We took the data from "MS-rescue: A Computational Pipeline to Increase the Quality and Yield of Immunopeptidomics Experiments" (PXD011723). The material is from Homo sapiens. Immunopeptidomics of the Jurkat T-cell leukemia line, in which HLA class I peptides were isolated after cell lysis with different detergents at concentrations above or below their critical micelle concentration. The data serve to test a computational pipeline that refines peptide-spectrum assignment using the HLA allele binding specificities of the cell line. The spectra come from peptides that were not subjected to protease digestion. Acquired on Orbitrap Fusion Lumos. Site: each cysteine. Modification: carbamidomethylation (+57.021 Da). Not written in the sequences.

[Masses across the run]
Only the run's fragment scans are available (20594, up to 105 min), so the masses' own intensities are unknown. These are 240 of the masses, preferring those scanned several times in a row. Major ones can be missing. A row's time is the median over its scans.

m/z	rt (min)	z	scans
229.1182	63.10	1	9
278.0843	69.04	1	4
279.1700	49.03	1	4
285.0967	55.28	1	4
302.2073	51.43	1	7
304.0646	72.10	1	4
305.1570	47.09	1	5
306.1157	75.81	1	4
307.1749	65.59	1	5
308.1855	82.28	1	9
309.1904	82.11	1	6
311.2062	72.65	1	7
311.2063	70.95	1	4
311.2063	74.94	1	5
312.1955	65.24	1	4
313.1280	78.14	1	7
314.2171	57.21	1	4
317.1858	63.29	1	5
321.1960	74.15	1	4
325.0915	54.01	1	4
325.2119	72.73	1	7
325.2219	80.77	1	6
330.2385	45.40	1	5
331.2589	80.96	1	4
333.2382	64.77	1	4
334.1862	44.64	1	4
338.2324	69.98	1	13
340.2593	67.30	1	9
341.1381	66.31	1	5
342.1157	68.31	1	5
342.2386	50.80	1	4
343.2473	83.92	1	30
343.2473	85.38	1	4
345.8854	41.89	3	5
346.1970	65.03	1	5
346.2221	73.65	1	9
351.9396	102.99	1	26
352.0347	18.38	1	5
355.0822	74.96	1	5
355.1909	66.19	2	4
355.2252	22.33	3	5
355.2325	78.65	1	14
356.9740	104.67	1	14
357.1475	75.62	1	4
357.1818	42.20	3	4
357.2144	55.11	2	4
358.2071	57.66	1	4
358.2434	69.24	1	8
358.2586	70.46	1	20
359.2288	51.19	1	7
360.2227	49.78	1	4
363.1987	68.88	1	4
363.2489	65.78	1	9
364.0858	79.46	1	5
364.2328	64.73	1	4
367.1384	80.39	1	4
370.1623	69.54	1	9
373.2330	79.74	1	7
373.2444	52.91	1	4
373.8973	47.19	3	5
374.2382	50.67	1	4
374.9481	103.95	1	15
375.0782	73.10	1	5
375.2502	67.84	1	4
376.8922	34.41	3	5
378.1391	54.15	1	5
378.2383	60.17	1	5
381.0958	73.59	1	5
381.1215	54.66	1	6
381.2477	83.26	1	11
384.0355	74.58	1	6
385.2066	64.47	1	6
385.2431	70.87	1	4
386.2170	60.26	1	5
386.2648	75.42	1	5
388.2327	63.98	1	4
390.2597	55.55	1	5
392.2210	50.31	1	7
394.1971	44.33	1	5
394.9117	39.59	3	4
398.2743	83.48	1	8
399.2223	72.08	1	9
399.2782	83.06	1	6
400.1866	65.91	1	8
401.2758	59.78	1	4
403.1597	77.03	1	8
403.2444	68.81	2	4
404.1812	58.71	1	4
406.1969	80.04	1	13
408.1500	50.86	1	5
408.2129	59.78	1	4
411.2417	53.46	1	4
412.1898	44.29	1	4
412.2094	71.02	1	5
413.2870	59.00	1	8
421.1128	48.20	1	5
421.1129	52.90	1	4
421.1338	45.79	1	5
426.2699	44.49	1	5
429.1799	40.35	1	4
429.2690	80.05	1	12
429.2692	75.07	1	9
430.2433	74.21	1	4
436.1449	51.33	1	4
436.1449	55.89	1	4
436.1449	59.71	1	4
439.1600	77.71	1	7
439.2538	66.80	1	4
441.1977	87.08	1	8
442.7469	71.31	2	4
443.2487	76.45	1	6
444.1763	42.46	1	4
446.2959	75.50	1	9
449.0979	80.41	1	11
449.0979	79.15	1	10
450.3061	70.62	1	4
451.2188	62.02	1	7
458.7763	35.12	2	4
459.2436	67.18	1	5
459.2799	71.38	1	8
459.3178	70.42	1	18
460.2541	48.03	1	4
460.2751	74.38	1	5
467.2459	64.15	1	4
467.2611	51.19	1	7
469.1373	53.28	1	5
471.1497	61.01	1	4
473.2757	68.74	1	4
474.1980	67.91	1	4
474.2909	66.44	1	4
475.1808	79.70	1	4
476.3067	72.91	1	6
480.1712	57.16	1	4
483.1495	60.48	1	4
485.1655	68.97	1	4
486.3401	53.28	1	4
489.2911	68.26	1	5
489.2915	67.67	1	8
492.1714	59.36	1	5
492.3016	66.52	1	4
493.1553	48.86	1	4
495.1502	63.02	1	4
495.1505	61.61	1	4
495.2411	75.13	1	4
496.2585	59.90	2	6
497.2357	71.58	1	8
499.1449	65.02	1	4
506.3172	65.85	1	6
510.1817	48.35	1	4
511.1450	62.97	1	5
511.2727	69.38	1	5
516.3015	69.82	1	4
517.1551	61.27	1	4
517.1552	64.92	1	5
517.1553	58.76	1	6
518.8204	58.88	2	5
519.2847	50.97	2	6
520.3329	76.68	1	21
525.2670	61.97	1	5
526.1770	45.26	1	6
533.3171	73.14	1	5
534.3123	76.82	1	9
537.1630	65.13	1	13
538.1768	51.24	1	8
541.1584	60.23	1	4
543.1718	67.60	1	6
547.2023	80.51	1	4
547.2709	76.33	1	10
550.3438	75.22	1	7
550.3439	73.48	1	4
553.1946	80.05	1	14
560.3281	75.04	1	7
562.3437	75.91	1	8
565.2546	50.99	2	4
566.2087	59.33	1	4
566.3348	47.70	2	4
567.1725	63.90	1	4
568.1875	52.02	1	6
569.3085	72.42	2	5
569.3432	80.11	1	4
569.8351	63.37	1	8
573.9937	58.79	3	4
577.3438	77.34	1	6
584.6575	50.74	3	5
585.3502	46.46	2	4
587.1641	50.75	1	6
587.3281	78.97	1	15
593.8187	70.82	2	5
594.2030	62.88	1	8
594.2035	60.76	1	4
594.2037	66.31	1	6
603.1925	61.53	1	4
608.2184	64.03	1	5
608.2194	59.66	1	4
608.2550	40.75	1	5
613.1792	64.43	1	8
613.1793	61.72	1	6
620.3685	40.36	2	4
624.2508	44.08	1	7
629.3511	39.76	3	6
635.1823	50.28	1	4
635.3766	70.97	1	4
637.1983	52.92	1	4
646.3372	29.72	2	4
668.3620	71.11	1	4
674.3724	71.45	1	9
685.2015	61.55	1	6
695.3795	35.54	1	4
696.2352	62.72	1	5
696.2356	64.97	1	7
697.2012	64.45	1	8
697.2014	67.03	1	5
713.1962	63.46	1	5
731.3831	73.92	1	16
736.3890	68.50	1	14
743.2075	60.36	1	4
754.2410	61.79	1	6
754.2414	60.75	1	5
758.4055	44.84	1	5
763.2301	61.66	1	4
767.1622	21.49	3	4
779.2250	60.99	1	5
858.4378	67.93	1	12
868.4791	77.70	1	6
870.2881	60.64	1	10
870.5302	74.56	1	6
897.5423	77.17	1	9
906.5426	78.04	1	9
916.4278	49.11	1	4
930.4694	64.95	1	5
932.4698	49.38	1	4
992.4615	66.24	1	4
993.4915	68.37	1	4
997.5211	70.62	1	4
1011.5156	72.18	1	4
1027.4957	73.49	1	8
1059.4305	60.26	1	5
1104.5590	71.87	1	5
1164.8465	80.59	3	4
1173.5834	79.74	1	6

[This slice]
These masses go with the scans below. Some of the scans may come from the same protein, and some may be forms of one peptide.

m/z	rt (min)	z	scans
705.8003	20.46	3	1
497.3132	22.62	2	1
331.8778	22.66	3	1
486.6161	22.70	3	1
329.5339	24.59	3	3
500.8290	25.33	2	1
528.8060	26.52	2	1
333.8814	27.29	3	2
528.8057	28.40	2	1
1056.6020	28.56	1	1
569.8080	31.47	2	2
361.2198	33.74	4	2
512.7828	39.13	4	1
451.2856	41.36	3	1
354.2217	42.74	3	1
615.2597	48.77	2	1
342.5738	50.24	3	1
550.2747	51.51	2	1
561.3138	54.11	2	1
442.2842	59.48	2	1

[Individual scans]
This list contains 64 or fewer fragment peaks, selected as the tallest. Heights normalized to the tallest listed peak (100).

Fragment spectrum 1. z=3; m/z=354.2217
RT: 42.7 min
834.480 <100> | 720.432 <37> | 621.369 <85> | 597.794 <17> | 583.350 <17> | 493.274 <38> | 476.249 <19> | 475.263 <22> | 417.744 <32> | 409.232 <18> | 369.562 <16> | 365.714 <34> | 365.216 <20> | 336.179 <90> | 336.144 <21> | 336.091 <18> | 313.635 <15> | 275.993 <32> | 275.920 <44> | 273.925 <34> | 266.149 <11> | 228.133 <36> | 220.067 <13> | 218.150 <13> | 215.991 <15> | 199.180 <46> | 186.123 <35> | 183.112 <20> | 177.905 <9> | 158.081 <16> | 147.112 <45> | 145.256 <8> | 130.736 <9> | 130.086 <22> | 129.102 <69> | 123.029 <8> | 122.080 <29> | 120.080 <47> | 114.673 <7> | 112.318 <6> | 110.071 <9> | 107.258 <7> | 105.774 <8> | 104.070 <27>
Call: IINVKQFAK
Estimated confidence: 99%
Not ruled out: -
Source protein: 26S proteasome regulatory subunit 7 (PSMC2, P35998)
Assignments: 147.112: y1, 218.150: y2, 365.216: y3, 183.112: y3++, 493.274: y4, 621.369: y5, 720.432: y6, 834.480: y7, 417.744: y7++, 129.102: y1-H2O, 130.086: y1-NH3, 475.263: y4-H2O, 476.249: y4-NH3, 409.232: y7-NH3++, 199.180: a2, 228.133: internal-IN, 120.080: Imm-F

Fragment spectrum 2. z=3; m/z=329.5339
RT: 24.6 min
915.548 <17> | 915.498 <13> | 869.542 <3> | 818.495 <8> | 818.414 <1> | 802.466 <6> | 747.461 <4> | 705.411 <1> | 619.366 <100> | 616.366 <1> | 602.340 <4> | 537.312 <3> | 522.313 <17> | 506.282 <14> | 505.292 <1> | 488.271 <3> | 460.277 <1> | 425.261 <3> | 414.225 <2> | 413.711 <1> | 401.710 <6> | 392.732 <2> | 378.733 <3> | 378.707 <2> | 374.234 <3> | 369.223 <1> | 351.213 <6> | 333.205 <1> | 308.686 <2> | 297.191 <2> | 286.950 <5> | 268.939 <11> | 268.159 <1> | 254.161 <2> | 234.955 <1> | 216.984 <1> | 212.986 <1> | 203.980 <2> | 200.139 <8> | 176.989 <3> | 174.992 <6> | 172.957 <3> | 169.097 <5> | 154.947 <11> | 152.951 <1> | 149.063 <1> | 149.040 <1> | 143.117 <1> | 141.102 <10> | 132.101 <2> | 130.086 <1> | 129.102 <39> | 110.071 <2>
Call: APAKPPRHL
Estimated confidence: 99%
Not ruled out: -
Source protein: WD repeat-containing protein 44 (WDR44, Q5JSH3)
Assignments: 132.101: y1, 425.261: y3, 522.313: y4, 619.366: y5, 747.461: y6, 374.234: y6++, 818.495: y7, 915.548: y8, 169.097: b2, 505.292: y4-NH3, 602.340: y5-NH3, 141.102: a2, 200.139: internal-AK, 254.161: internal-PR, 297.191: internal-PAK, 351.213: internal-PPR, 488.271: internal-PPRH, 110.071: Imm-H

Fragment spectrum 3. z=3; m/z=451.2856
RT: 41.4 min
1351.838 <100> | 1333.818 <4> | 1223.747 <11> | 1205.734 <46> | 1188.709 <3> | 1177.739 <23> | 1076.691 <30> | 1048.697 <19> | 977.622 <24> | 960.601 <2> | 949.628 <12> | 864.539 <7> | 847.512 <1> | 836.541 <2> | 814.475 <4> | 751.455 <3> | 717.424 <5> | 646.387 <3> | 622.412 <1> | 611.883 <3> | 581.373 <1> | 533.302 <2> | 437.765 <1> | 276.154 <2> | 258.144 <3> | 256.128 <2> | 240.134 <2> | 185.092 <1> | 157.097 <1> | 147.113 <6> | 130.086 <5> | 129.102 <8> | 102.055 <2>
Call: RLVPREIIVEK
Estimated confidence: 99%
Not ruled out: -
Source protein: Protein SLX4IP (SLX4IP, Q5VYV7)
Assignments: 147.113: y1, 276.154: y2, 622.412: b5, 751.455: b6, 864.539: b7, 977.622: b8, 1076.691: b9, 1205.734: b10, 129.102: y1-H2O, 130.086: y1-NH3, 258.144: y2-H2O, 847.512: b7-NH3, 960.601: b8-NH3, 1188.709: b10-NH3, 836.541: a7, 949.628: a8, 1048.697: a9, 1177.739: a10, 1351.838: prec, 102.055: Imm-E

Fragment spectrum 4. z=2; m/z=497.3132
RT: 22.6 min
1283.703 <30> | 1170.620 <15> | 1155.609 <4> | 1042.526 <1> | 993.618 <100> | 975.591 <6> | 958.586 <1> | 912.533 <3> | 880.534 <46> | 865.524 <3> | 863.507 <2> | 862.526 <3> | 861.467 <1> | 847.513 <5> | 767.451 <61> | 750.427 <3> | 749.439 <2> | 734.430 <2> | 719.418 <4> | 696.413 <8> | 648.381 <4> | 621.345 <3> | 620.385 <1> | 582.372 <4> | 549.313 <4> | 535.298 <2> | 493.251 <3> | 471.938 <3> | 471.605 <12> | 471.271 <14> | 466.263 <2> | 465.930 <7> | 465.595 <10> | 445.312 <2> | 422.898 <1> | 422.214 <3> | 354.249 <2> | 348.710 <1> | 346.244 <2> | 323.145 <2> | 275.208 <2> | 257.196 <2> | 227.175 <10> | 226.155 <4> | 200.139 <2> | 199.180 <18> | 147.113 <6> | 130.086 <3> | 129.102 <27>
Call: ILANHVAKK
Estimated confidence: 99%
Not ruled out: -
Source protein: DNA replication licensing factor MCM2 (MCM2, P49736)
Assignments: 147.113: y1, 275.208: y2, 346.244: y3, 445.312: y4, 582.372: y5, 696.413: y6, 348.710: y6++, 767.451: y7, 880.534: y8, 227.175: b2, 549.313: b5, 648.381: b6, 719.418: b7, 847.513: b8, 129.102: y1-H2O, 130.086: y1-NH3, 257.196: y2-H2O, 750.427: y7-NH3, 863.507: y8-NH3, 199.180: a2, 620.385: a6, 993.618: prec, 200.139: internal-AK, 323.145: internal-ANH, 422.214: internal-ANHV

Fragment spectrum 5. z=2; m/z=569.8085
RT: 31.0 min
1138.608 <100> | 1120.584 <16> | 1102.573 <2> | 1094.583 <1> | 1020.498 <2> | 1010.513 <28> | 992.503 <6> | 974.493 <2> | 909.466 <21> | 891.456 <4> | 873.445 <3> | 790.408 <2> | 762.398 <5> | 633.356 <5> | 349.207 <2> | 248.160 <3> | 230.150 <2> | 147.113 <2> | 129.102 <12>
Call: KTFEGNLTTK
Estimated confidence: 99%
Not ruled out: -
Source protein: Pre-mRNA-processing-splicing factor 8 (PRPF8, Q6P2Q9)
Assignments: 147.113: y1, 248.160: y2, 349.207: y3, 633.356: y6, 762.398: y7, 909.466: y8, 1010.513: y9, 230.150: b2, 790.408: b7, 891.456: b8, 992.503: b9, 129.102: y1-H2O, 873.445: b8-H2O, 974.493: b9-H2O, 1138.608: prec

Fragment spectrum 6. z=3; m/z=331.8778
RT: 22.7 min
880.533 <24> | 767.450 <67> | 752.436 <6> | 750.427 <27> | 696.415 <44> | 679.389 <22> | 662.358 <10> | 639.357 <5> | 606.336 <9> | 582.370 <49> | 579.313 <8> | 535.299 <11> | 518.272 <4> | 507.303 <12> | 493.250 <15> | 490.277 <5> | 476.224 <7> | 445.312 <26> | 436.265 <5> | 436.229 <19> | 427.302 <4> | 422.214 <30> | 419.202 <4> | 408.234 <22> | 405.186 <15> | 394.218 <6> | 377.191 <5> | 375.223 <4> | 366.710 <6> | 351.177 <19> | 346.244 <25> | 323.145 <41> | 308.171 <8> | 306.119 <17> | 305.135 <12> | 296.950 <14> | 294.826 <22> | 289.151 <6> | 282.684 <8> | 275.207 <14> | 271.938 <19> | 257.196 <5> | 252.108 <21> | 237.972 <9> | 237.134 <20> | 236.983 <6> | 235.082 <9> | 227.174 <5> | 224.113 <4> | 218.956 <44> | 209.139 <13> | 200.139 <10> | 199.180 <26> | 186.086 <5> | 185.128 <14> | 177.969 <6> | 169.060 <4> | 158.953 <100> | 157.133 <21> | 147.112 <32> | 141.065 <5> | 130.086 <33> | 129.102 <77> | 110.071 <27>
Same neutral mass as scan 4, at another charge and at about the same time. Recurring here: that scan's y1, y2, y3, y4, y5, y6, y7 and y8.
Call: ILANHVAKK
Estimated confidence: 99%
Not ruled out: -
Source protein: DNA replication licensing factor MCM2 (MCM2, P49736)
Assignments: 147.112: y1, 275.207: y2, 346.244: y3, 445.312: y4, 582.370: y5, 696.415: y6, 767.450: y7, 880.533: y8, 227.174: b2, 129.102: y1-H2O, 130.086: y1-NH3, 257.196: y2-H2O, 427.302: y4-H2O, 679.389: y6-NH3, 750.427: y7-NH3, 199.180: a2, 308.171: internal-HVA, 323.145: internal-ANH, 351.177: internal-NHV, 422.214: internal-ANHV, 436.229: internal-LANH, 436.265: internal-HVAK, 110.071: Imm-H

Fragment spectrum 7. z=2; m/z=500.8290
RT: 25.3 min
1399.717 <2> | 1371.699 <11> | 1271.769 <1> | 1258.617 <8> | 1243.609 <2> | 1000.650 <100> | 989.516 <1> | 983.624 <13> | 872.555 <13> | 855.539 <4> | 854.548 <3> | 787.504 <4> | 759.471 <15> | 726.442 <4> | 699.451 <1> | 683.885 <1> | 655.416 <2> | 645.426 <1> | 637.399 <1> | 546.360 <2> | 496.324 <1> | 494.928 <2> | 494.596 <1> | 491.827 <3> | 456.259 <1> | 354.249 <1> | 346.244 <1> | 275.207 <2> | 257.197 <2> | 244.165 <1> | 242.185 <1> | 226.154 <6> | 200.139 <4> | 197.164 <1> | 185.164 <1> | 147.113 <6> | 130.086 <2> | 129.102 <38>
Call: KINVTVAKK
Estimated confidence: 99%
Not ruled out: -
Source protein: RNA-binding protein 28 (RBM28, Q9NW13)
Assignments: 147.113: y1, 275.207: y2, 346.244: y3, 546.360: y5, 645.426: y6, 759.471: y7, 872.555: y8, 242.185: b2, 655.416: b6, 854.548: b8, 129.102: y1-H2O, 130.086: y1-NH3, 257.197: y2-H2O, 637.399: b6-H2O, 491.827: prec-H2O++, 1000.650: prec

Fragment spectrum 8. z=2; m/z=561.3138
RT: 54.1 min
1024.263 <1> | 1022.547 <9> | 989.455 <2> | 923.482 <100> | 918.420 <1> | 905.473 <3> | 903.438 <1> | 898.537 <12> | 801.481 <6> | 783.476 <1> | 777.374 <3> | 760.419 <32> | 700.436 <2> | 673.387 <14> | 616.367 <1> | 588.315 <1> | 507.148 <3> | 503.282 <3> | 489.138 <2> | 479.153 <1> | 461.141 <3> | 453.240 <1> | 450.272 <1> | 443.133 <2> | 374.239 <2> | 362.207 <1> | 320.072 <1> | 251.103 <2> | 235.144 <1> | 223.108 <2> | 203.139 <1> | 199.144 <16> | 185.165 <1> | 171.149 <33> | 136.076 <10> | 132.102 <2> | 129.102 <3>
Call: VVYSGLENIK
Estimated confidence: 99%
Not ruled out: -
Source protein: NmrA-like family domain-containing protein 1 (NMRAL1, Q9HBL8)
Assignments: 374.239: y3, 503.282: y4, 616.367: y5, 673.387: y6, 760.419: y7, 923.482: y8, 1022.547: y9, 199.144: b2, 362.207: b3, 129.102: y1-H2O, 905.473: y8-H2O, 453.240: y8-H2O++, 171.149: a2, 223.108: internal-YS-CO, 251.103: internal-YS, 136.076: Imm-Y

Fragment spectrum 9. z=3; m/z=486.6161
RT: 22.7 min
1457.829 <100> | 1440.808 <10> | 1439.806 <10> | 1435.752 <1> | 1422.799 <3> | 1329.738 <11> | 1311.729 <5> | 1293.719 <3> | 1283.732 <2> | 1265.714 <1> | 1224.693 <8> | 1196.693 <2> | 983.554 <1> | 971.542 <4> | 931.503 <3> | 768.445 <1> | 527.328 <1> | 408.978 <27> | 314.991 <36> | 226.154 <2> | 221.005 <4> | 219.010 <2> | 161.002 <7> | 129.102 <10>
Call: RLKEYHRLQSK
Estimated confidence: 90%
Not ruled out: -
Source protein: Argininosuccinate synthase (ASS1, P00966)
Assignments: 768.445: y6, 931.503: y7, 527.328: b4, 983.554: b7, 1224.693: b9, 1311.729: b10, 129.102: y1-H2O, 1283.732: y10-H2O, 1293.719: b10-H2O, 1196.693: a9, 1457.829: prec

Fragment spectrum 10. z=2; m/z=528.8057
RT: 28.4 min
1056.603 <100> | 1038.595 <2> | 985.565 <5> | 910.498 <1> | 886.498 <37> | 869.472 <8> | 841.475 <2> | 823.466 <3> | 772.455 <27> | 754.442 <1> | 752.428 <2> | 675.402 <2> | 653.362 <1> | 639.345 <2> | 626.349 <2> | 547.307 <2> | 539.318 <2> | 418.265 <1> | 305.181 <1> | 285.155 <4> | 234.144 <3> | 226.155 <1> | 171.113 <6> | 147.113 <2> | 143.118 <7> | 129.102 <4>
Call: AVNPKEIASK
Estimated confidence: 99%
Not ruled out: -
Source protein: Structural maintenance of chromosomes protein 4 (SMC4, Q9NTJ3)
Assignments: 147.113: y1, 234.144: y2, 305.181: y3, 418.265: y4, 547.307: y5, 675.402: y6, 772.455: y7, 886.498: y8, 985.565: y9, 171.113: b2, 285.155: b3, 639.345: b6, 752.428: b7, 823.466: b8, 910.498: b9, 129.102: y1-H2O, 754.442: y7-H2O, 869.472: y8-NH3, 143.118: a2, 1056.603: prec, 226.155: internal-PK, 539.318: internal-PKEIA, 626.349: internal-PKEIAS

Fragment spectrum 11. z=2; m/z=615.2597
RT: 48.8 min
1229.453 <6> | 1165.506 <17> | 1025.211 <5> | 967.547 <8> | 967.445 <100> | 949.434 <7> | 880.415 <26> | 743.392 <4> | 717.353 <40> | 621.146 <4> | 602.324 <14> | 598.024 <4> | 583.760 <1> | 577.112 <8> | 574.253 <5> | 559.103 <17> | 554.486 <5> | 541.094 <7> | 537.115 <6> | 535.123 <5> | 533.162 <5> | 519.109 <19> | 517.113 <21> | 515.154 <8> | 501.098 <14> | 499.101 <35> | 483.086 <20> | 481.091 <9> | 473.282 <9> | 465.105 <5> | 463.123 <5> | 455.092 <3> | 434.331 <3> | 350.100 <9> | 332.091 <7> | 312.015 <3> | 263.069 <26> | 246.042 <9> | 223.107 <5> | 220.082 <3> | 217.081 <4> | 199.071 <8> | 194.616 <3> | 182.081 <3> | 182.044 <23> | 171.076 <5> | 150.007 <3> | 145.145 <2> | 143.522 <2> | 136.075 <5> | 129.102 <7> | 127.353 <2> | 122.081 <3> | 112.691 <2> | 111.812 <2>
Call: DM(+15.99)SYDEARNL
Estimated confidence: 98%
Not ruled out: -
Source protein: Spectrin beta chain, non-erythrocytic 1 (SPTBN1, Q01082)
Assignments: 473.282: y4, 602.324: y5, 717.353: y6, 880.415: y7, 967.445: y8, 263.069: b2, 350.100: b3, 949.434: y8-H2O, 199.071: b2-CH4SO, 332.091: b3-H2O, 136.075: Imm-Y

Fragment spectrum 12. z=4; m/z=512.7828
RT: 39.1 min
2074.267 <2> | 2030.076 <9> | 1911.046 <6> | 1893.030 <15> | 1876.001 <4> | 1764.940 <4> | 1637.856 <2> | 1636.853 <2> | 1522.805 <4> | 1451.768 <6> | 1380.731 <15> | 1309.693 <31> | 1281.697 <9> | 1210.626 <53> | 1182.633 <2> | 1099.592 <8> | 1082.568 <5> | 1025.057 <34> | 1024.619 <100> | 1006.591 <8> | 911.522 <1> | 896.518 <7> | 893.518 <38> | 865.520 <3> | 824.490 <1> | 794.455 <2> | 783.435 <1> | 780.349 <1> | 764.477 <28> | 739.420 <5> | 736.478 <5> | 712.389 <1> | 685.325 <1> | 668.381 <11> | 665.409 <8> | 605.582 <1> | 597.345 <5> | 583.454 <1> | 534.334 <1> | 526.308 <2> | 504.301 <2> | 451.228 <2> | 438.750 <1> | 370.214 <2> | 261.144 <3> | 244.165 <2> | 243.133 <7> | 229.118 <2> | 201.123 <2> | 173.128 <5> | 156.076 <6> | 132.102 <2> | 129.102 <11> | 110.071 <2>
Call: GQRDLDRIAGQVAAANKKH
Estimated confidence: 99%
Not ruled out: -
Source protein: Small ribosomal subunit protein eS19 (RPS19, P39019)
Assignments: 156.076: y1, 526.308: y4, 597.345: y5, 668.381: y6, 739.420: y7, 370.214: y7++, 685.325: b6, 1082.568: b10, 1210.626: b11, 1309.693: b12, 1380.731: b13, 1451.768: b14, 1522.805: b15, 1636.853: b16, 1764.940: b17, 1893.030: b18, 1876.001: b18-NH3, 1182.633: a11, 1281.697: a12, 110.071: Imm-H, 1637.856: b16 M+1

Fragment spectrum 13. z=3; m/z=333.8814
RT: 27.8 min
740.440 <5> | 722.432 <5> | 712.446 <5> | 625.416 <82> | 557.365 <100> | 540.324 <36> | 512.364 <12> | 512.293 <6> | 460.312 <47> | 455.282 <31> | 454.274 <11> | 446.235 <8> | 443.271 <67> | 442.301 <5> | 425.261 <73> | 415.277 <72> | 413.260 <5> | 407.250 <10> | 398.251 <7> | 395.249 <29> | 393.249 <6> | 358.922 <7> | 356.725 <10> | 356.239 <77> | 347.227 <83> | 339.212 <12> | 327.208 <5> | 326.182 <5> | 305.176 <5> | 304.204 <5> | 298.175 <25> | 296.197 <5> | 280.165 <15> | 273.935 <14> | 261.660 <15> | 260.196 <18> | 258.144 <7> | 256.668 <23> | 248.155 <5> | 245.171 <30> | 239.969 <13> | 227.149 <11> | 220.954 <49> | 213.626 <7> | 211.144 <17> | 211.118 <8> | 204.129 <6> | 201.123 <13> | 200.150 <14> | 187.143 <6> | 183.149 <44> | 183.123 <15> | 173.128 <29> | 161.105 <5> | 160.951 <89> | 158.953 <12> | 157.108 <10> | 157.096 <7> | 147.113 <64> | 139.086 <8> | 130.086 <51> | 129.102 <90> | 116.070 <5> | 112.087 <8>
Call: RAKSPISLK
Estimated confidence: 99%
Not ruled out: -
Source protein: Caspase recruitment domain-containing protein 11 (CARD11, Q9BXL7)
Assignments: 147.113: y1, 260.196: y2, 347.227: y3, 460.312: y4, 557.365: y5, 356.239: b3, 443.271: b4, 540.324: b5, 327.208: b6++, 740.440: b7, 129.102: y1-H2O, 130.086: y1-NH3, 442.301: y4-H2O, 413.260: y8-H2O++, 211.118: b2-NH3, 339.212: b3-NH3, 425.261: b4-H2O, 213.626: b4-NH3++, 261.660: b5-H2O++, 722.432: b7-H2O, 200.150: a2, 415.277: a4, 712.446: a7, 173.128: internal-IS-CO, 183.149: internal-PI-CO, 201.123: internal-IS, 211.144: internal-PI, 280.165: internal-SPI-H2O, 298.175: internal-SPI, 112.087: Imm-R-NH3

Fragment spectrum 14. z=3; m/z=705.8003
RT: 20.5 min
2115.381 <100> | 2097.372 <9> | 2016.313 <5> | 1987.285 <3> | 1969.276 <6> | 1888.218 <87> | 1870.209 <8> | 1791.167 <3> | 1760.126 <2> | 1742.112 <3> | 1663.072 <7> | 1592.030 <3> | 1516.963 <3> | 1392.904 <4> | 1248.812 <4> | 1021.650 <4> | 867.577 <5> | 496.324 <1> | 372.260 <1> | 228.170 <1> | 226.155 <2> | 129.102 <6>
Call: VKPKAAKPKTAKPKAAKPKK
Estimated confidence: 90%
Not ruled out: -
Source protein: Histone H1.4 (H1-4, P10412)
Assignments: 372.260: y3, 867.577: y8, 1392.904: y13, 1592.030: y15, 1663.072: y16, 1791.167: y17, 1888.218: y18, 2016.313: y19, 228.170: b2, 1248.812: b12, 1969.276: b19, 129.102: y1-H2O, 1870.209: y18-H2O, 2115.381: prec, 226.155: internal-KP, 496.324: internal-PKAAK

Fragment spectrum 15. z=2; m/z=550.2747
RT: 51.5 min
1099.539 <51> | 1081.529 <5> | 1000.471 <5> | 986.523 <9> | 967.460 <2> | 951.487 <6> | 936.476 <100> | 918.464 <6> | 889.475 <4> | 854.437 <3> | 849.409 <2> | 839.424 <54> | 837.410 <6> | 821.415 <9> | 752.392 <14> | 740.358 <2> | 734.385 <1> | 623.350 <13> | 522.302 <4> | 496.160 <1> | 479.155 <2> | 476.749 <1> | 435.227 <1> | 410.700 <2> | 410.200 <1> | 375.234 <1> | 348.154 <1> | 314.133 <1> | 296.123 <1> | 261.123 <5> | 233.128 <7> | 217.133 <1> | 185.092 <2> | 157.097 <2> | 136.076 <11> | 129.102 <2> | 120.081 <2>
Call: YPSETFTRV
Estimated confidence: 99%
Not ruled out: -
Source protein: Mitotic spindle assembly checkpoint protein MAD2A (MAD2L1, Q13257)
Assignments: 375.234: y3, 522.302: y4, 623.350: y5, 752.392: y6, 839.424: y7, 936.476: y8, 261.123: b2, 348.154: b3, 734.385: y6-H2O, 821.415: y7-H2O, 918.464: y8-H2O, 233.128: a2, 1099.539: prec, 157.097: internal-PS-CO, 185.092: internal-PS, 296.123: internal-PSE-H2O, 314.133: internal-PSE, 120.081: Imm-F, 136.076: Imm-Y

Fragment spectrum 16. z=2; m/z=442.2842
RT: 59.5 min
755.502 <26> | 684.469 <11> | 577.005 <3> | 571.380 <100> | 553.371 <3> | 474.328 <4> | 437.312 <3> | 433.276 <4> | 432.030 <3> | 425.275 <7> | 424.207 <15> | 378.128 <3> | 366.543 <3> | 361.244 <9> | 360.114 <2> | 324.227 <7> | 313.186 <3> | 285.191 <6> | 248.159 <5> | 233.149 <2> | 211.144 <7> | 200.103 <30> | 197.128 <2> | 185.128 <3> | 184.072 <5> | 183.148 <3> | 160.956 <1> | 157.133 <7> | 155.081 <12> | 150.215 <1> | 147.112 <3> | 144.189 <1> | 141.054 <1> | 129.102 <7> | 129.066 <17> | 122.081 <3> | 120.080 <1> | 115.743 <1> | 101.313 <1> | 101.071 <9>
Call: GAALPLLTK
Estimated confidence: 99%
Not ruled out: -
Source protein: Myb-binding protein 1A (MYBBP1A, Q9BQG0)
Assignments: 147.112: y1, 248.159: y2, 361.244: y3, 474.328: y4, 571.380: y5, 684.469: y6, 755.502: y7, 129.066: b2, 200.103: b3, 313.186: b4, 129.102: y1-H2O, 553.371: y5-H2O, 101.071: a2, 285.191: a4, 433.276: prec-H2O++, 157.133: internal-AL-CO, 183.148: internal-LP-CO, 185.128: internal-AL, 211.144: internal-LP, 324.227: internal-LPL, 425.275: internal-PLLT, 437.312: internal-LPLL

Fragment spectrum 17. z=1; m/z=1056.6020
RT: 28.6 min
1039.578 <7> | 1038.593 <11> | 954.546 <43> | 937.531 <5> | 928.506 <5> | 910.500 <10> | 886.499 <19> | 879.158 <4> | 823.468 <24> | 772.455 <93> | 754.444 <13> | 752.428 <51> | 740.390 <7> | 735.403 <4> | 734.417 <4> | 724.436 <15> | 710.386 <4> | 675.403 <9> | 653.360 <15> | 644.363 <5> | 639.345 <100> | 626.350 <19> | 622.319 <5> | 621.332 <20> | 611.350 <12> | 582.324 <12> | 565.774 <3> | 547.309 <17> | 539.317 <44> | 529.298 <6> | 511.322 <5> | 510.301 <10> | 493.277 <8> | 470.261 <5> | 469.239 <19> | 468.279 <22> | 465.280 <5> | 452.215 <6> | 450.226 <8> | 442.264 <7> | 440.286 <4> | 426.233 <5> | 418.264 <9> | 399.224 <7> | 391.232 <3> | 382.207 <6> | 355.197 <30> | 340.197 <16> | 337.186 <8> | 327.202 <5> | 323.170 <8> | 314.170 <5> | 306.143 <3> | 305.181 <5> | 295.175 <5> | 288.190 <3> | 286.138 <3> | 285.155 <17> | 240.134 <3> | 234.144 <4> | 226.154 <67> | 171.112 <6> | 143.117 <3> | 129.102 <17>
The same neutral mass as scan 10, in a different charge state and at about the same time. Recurring here: scan 10's b9, y2, y3, y4, y5, y6, y7 and y8.
Call: AVNPKEIASK
Estimated confidence: 99%
Not ruled out: -
Source protein: Structural maintenance of chromosomes protein 4 (SMC4, Q9NTJ3)
Assignments: 234.144: y2, 305.181: y3, 418.264: y4, 547.309: y5, 675.403: y6, 772.455: y7, 886.499: y8, 171.112: b2, 285.155: b3, 382.207: b4, 510.301: b5, 639.345: b6, 752.428: b7, 823.468: b8, 910.500: b9, 129.102: y1-H2O, 529.298: y5-H2O, 754.444: y7-H2O, 493.277: b5-NH3, 621.332: b6-H2O, 622.319: b6-NH3, 734.417: b7-H2O, 735.403: b7-NH3, 143.117: a2, 611.350: a6, 724.436: a7, 1038.593: prec-H2O, 1039.578: prec-NH3, 226.154: internal-PK, 314.170: internal-EIA, 337.186: internal-PKE-H2O, 340.197: internal-NPK, 355.197: internal-PKE, 442.264: internal-KEIA, 468.279: internal-PKEI, 469.239: internal-NPKE, 539.317: internal-PKEIA, 626.350: internal-PKEIAS

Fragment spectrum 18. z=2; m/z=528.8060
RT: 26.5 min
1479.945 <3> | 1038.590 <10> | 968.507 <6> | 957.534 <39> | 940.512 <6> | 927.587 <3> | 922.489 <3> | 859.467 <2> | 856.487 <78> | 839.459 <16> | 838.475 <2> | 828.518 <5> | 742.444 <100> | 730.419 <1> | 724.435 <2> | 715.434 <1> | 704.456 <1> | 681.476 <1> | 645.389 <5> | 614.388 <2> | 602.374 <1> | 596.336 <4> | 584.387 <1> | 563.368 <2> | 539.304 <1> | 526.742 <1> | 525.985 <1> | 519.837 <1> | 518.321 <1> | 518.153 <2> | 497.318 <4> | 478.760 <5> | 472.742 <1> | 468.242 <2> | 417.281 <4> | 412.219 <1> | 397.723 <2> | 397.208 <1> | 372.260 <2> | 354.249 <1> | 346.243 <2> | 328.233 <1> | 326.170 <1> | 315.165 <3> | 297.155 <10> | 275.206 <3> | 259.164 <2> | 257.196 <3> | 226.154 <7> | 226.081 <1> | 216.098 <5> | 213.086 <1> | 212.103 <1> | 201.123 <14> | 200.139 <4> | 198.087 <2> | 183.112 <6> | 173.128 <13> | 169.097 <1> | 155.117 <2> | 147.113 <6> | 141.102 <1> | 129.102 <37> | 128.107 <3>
Call: VTNPDIAAKK
Estimated confidence: 99%
Not ruled out: -
Source protein: Small subunit processome component 20 homolog (UTP20, O75691)
Assignments: 147.113: y1, 275.206: y2, 346.243: y3, 417.281: y4, 645.389: y6, 742.444: y7, 856.487: y8, 957.534: y9, 201.123: b2, 315.165: b3, 412.219: b4, 129.102: y1-H2O, 257.196: y2-H2O, 328.233: y3-H2O, 724.435: y7-H2O, 838.475: y8-H2O, 839.459: y8-NH3, 940.512: y9-NH3, 183.112: b2-H2O, 297.155: b3-H2O, 173.128: a2, 198.087: internal-TN-H2O, 200.139: internal-AK, 212.103: internal-NP, 213.086: internal-PD, 216.098: internal-TN, 326.170: internal-PDI, 397.208: internal-PDIA, 468.242: internal-PDIAA, 596.336: internal-PDIAAK

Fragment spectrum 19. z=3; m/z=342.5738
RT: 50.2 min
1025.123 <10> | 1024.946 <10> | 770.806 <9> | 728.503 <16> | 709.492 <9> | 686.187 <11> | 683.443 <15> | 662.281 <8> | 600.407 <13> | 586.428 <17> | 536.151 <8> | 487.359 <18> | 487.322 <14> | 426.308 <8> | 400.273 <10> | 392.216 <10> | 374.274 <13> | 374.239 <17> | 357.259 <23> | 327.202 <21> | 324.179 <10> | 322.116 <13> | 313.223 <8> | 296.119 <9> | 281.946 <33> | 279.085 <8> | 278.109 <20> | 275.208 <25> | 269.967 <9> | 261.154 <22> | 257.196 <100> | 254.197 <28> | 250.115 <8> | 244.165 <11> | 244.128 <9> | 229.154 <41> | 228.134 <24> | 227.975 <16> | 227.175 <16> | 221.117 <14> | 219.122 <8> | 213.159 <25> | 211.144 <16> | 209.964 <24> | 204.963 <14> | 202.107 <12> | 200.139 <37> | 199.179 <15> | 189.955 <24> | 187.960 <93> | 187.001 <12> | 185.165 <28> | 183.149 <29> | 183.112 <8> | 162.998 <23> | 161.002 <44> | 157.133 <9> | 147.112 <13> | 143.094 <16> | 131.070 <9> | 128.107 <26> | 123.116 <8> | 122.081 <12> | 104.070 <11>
Call: ILAKLILNK
Estimated confidence: 90%
Not ruled out: -
Source protein: Small subunit processome component 20 homolog (UTP20, O75691)
Assignments: 147.112: y1, 261.154: y2, 374.239: y3, 487.322: y4, 244.165: y4++, 600.407: y5, 728.503: y6, 400.273: y7++, 227.175: b2, 426.308: b4, 244.128: y2-NH3, 374.274: b7-H2O++, 199.179: a2

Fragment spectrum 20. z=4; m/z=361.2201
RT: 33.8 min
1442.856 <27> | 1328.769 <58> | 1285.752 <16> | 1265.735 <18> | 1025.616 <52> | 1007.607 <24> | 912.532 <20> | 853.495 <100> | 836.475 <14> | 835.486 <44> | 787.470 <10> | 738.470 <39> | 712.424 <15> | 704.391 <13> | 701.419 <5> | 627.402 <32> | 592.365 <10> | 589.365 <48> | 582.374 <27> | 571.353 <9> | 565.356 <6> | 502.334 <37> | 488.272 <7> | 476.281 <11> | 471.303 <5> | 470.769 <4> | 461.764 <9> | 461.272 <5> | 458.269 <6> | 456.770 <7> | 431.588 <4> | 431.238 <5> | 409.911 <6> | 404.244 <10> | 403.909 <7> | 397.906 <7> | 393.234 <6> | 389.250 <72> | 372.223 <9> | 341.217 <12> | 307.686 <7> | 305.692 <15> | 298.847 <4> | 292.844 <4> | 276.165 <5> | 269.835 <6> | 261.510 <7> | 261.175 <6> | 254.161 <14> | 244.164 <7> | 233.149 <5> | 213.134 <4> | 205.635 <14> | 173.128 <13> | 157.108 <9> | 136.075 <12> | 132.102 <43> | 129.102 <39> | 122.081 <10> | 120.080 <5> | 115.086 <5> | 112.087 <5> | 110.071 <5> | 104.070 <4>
Call: RPRLSKDSIRTL
Estimated confidence: 99%
Not ruled out: -
Source protein: Zinc finger protein 518A (ZNF518A, Q6AHZ1)
Assignments: 132.102: y1, 233.149: y2, 389.250: y3, 502.334: y4, 589.365: y5, 704.391: y6, 1285.752: y11, 254.161: b2, 205.635: b3++, 305.692: b5++, 738.470: b6, 853.495: b7, 470.769: b8++, 403.909: b10+++, 372.223: y3-NH3, 571.353: y5-H2O, 393.234: b3-NH3, 592.365: b5-H2O, 835.486: b7-H2O, 836.475: b7-NH3, 461.764: b8-H2O++, 458.269: internal-SIRT, 582.374: internal-PRLSK, 112.087: Imm-R-NH3, 404.244: b10+++ M+1

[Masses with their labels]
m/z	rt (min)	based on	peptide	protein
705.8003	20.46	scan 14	VKPKAAKPKTAKPKAAKPKK	H1-4
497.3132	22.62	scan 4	ILANHVAKK	MCM2
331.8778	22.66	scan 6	ILANHVAKK	MCM2
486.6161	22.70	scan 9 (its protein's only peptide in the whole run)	RLKEYHRLQSK	ASS1 (rests on one peptide)
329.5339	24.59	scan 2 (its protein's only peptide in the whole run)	APAKPPRHL	WDR44 (rests on one peptide)
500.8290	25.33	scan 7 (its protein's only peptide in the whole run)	KINVTVAKK	RBM28 (rests on one peptide)
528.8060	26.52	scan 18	VTNPDIAAKK	UTP20
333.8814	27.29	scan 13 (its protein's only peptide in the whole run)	RAKSPISLK	CARD11 (rests on one peptide)
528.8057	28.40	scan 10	AVNPKEIASK	SMC4
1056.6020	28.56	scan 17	AVNPKEIASK	SMC4
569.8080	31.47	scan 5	KTFEGNLTTK	PRPF8
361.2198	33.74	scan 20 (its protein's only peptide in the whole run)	RPRLSKDSIRTL	ZNF518A (rests on one peptide)
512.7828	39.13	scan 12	GQRDLDRIAGQVAAANKKH	RPS19
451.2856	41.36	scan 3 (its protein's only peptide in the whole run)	RLVPREIIVEK	SLX4IP (rests on one peptide)
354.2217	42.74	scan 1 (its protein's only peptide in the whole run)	IINVKQFAK	PSMC2 (rests on one peptide)
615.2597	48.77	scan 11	DM(+15.99)SYDEARNL	SPTBN1
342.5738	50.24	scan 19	ILAKLILNK	UTP20
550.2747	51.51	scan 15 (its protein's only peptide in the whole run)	YPSETFTRV	MAD2L1 (rests on one peptide)
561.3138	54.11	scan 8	VVYSGLENIK	NMRAL1
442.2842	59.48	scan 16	GAALPLLTK	MYBBP1A

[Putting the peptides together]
- Scans 18 and 19: 2 peptides of Small subunit processome component 20 homolog (UTP20, O75691). These scans cover residues 445-453 and 2736-2745 of its 2785 residues.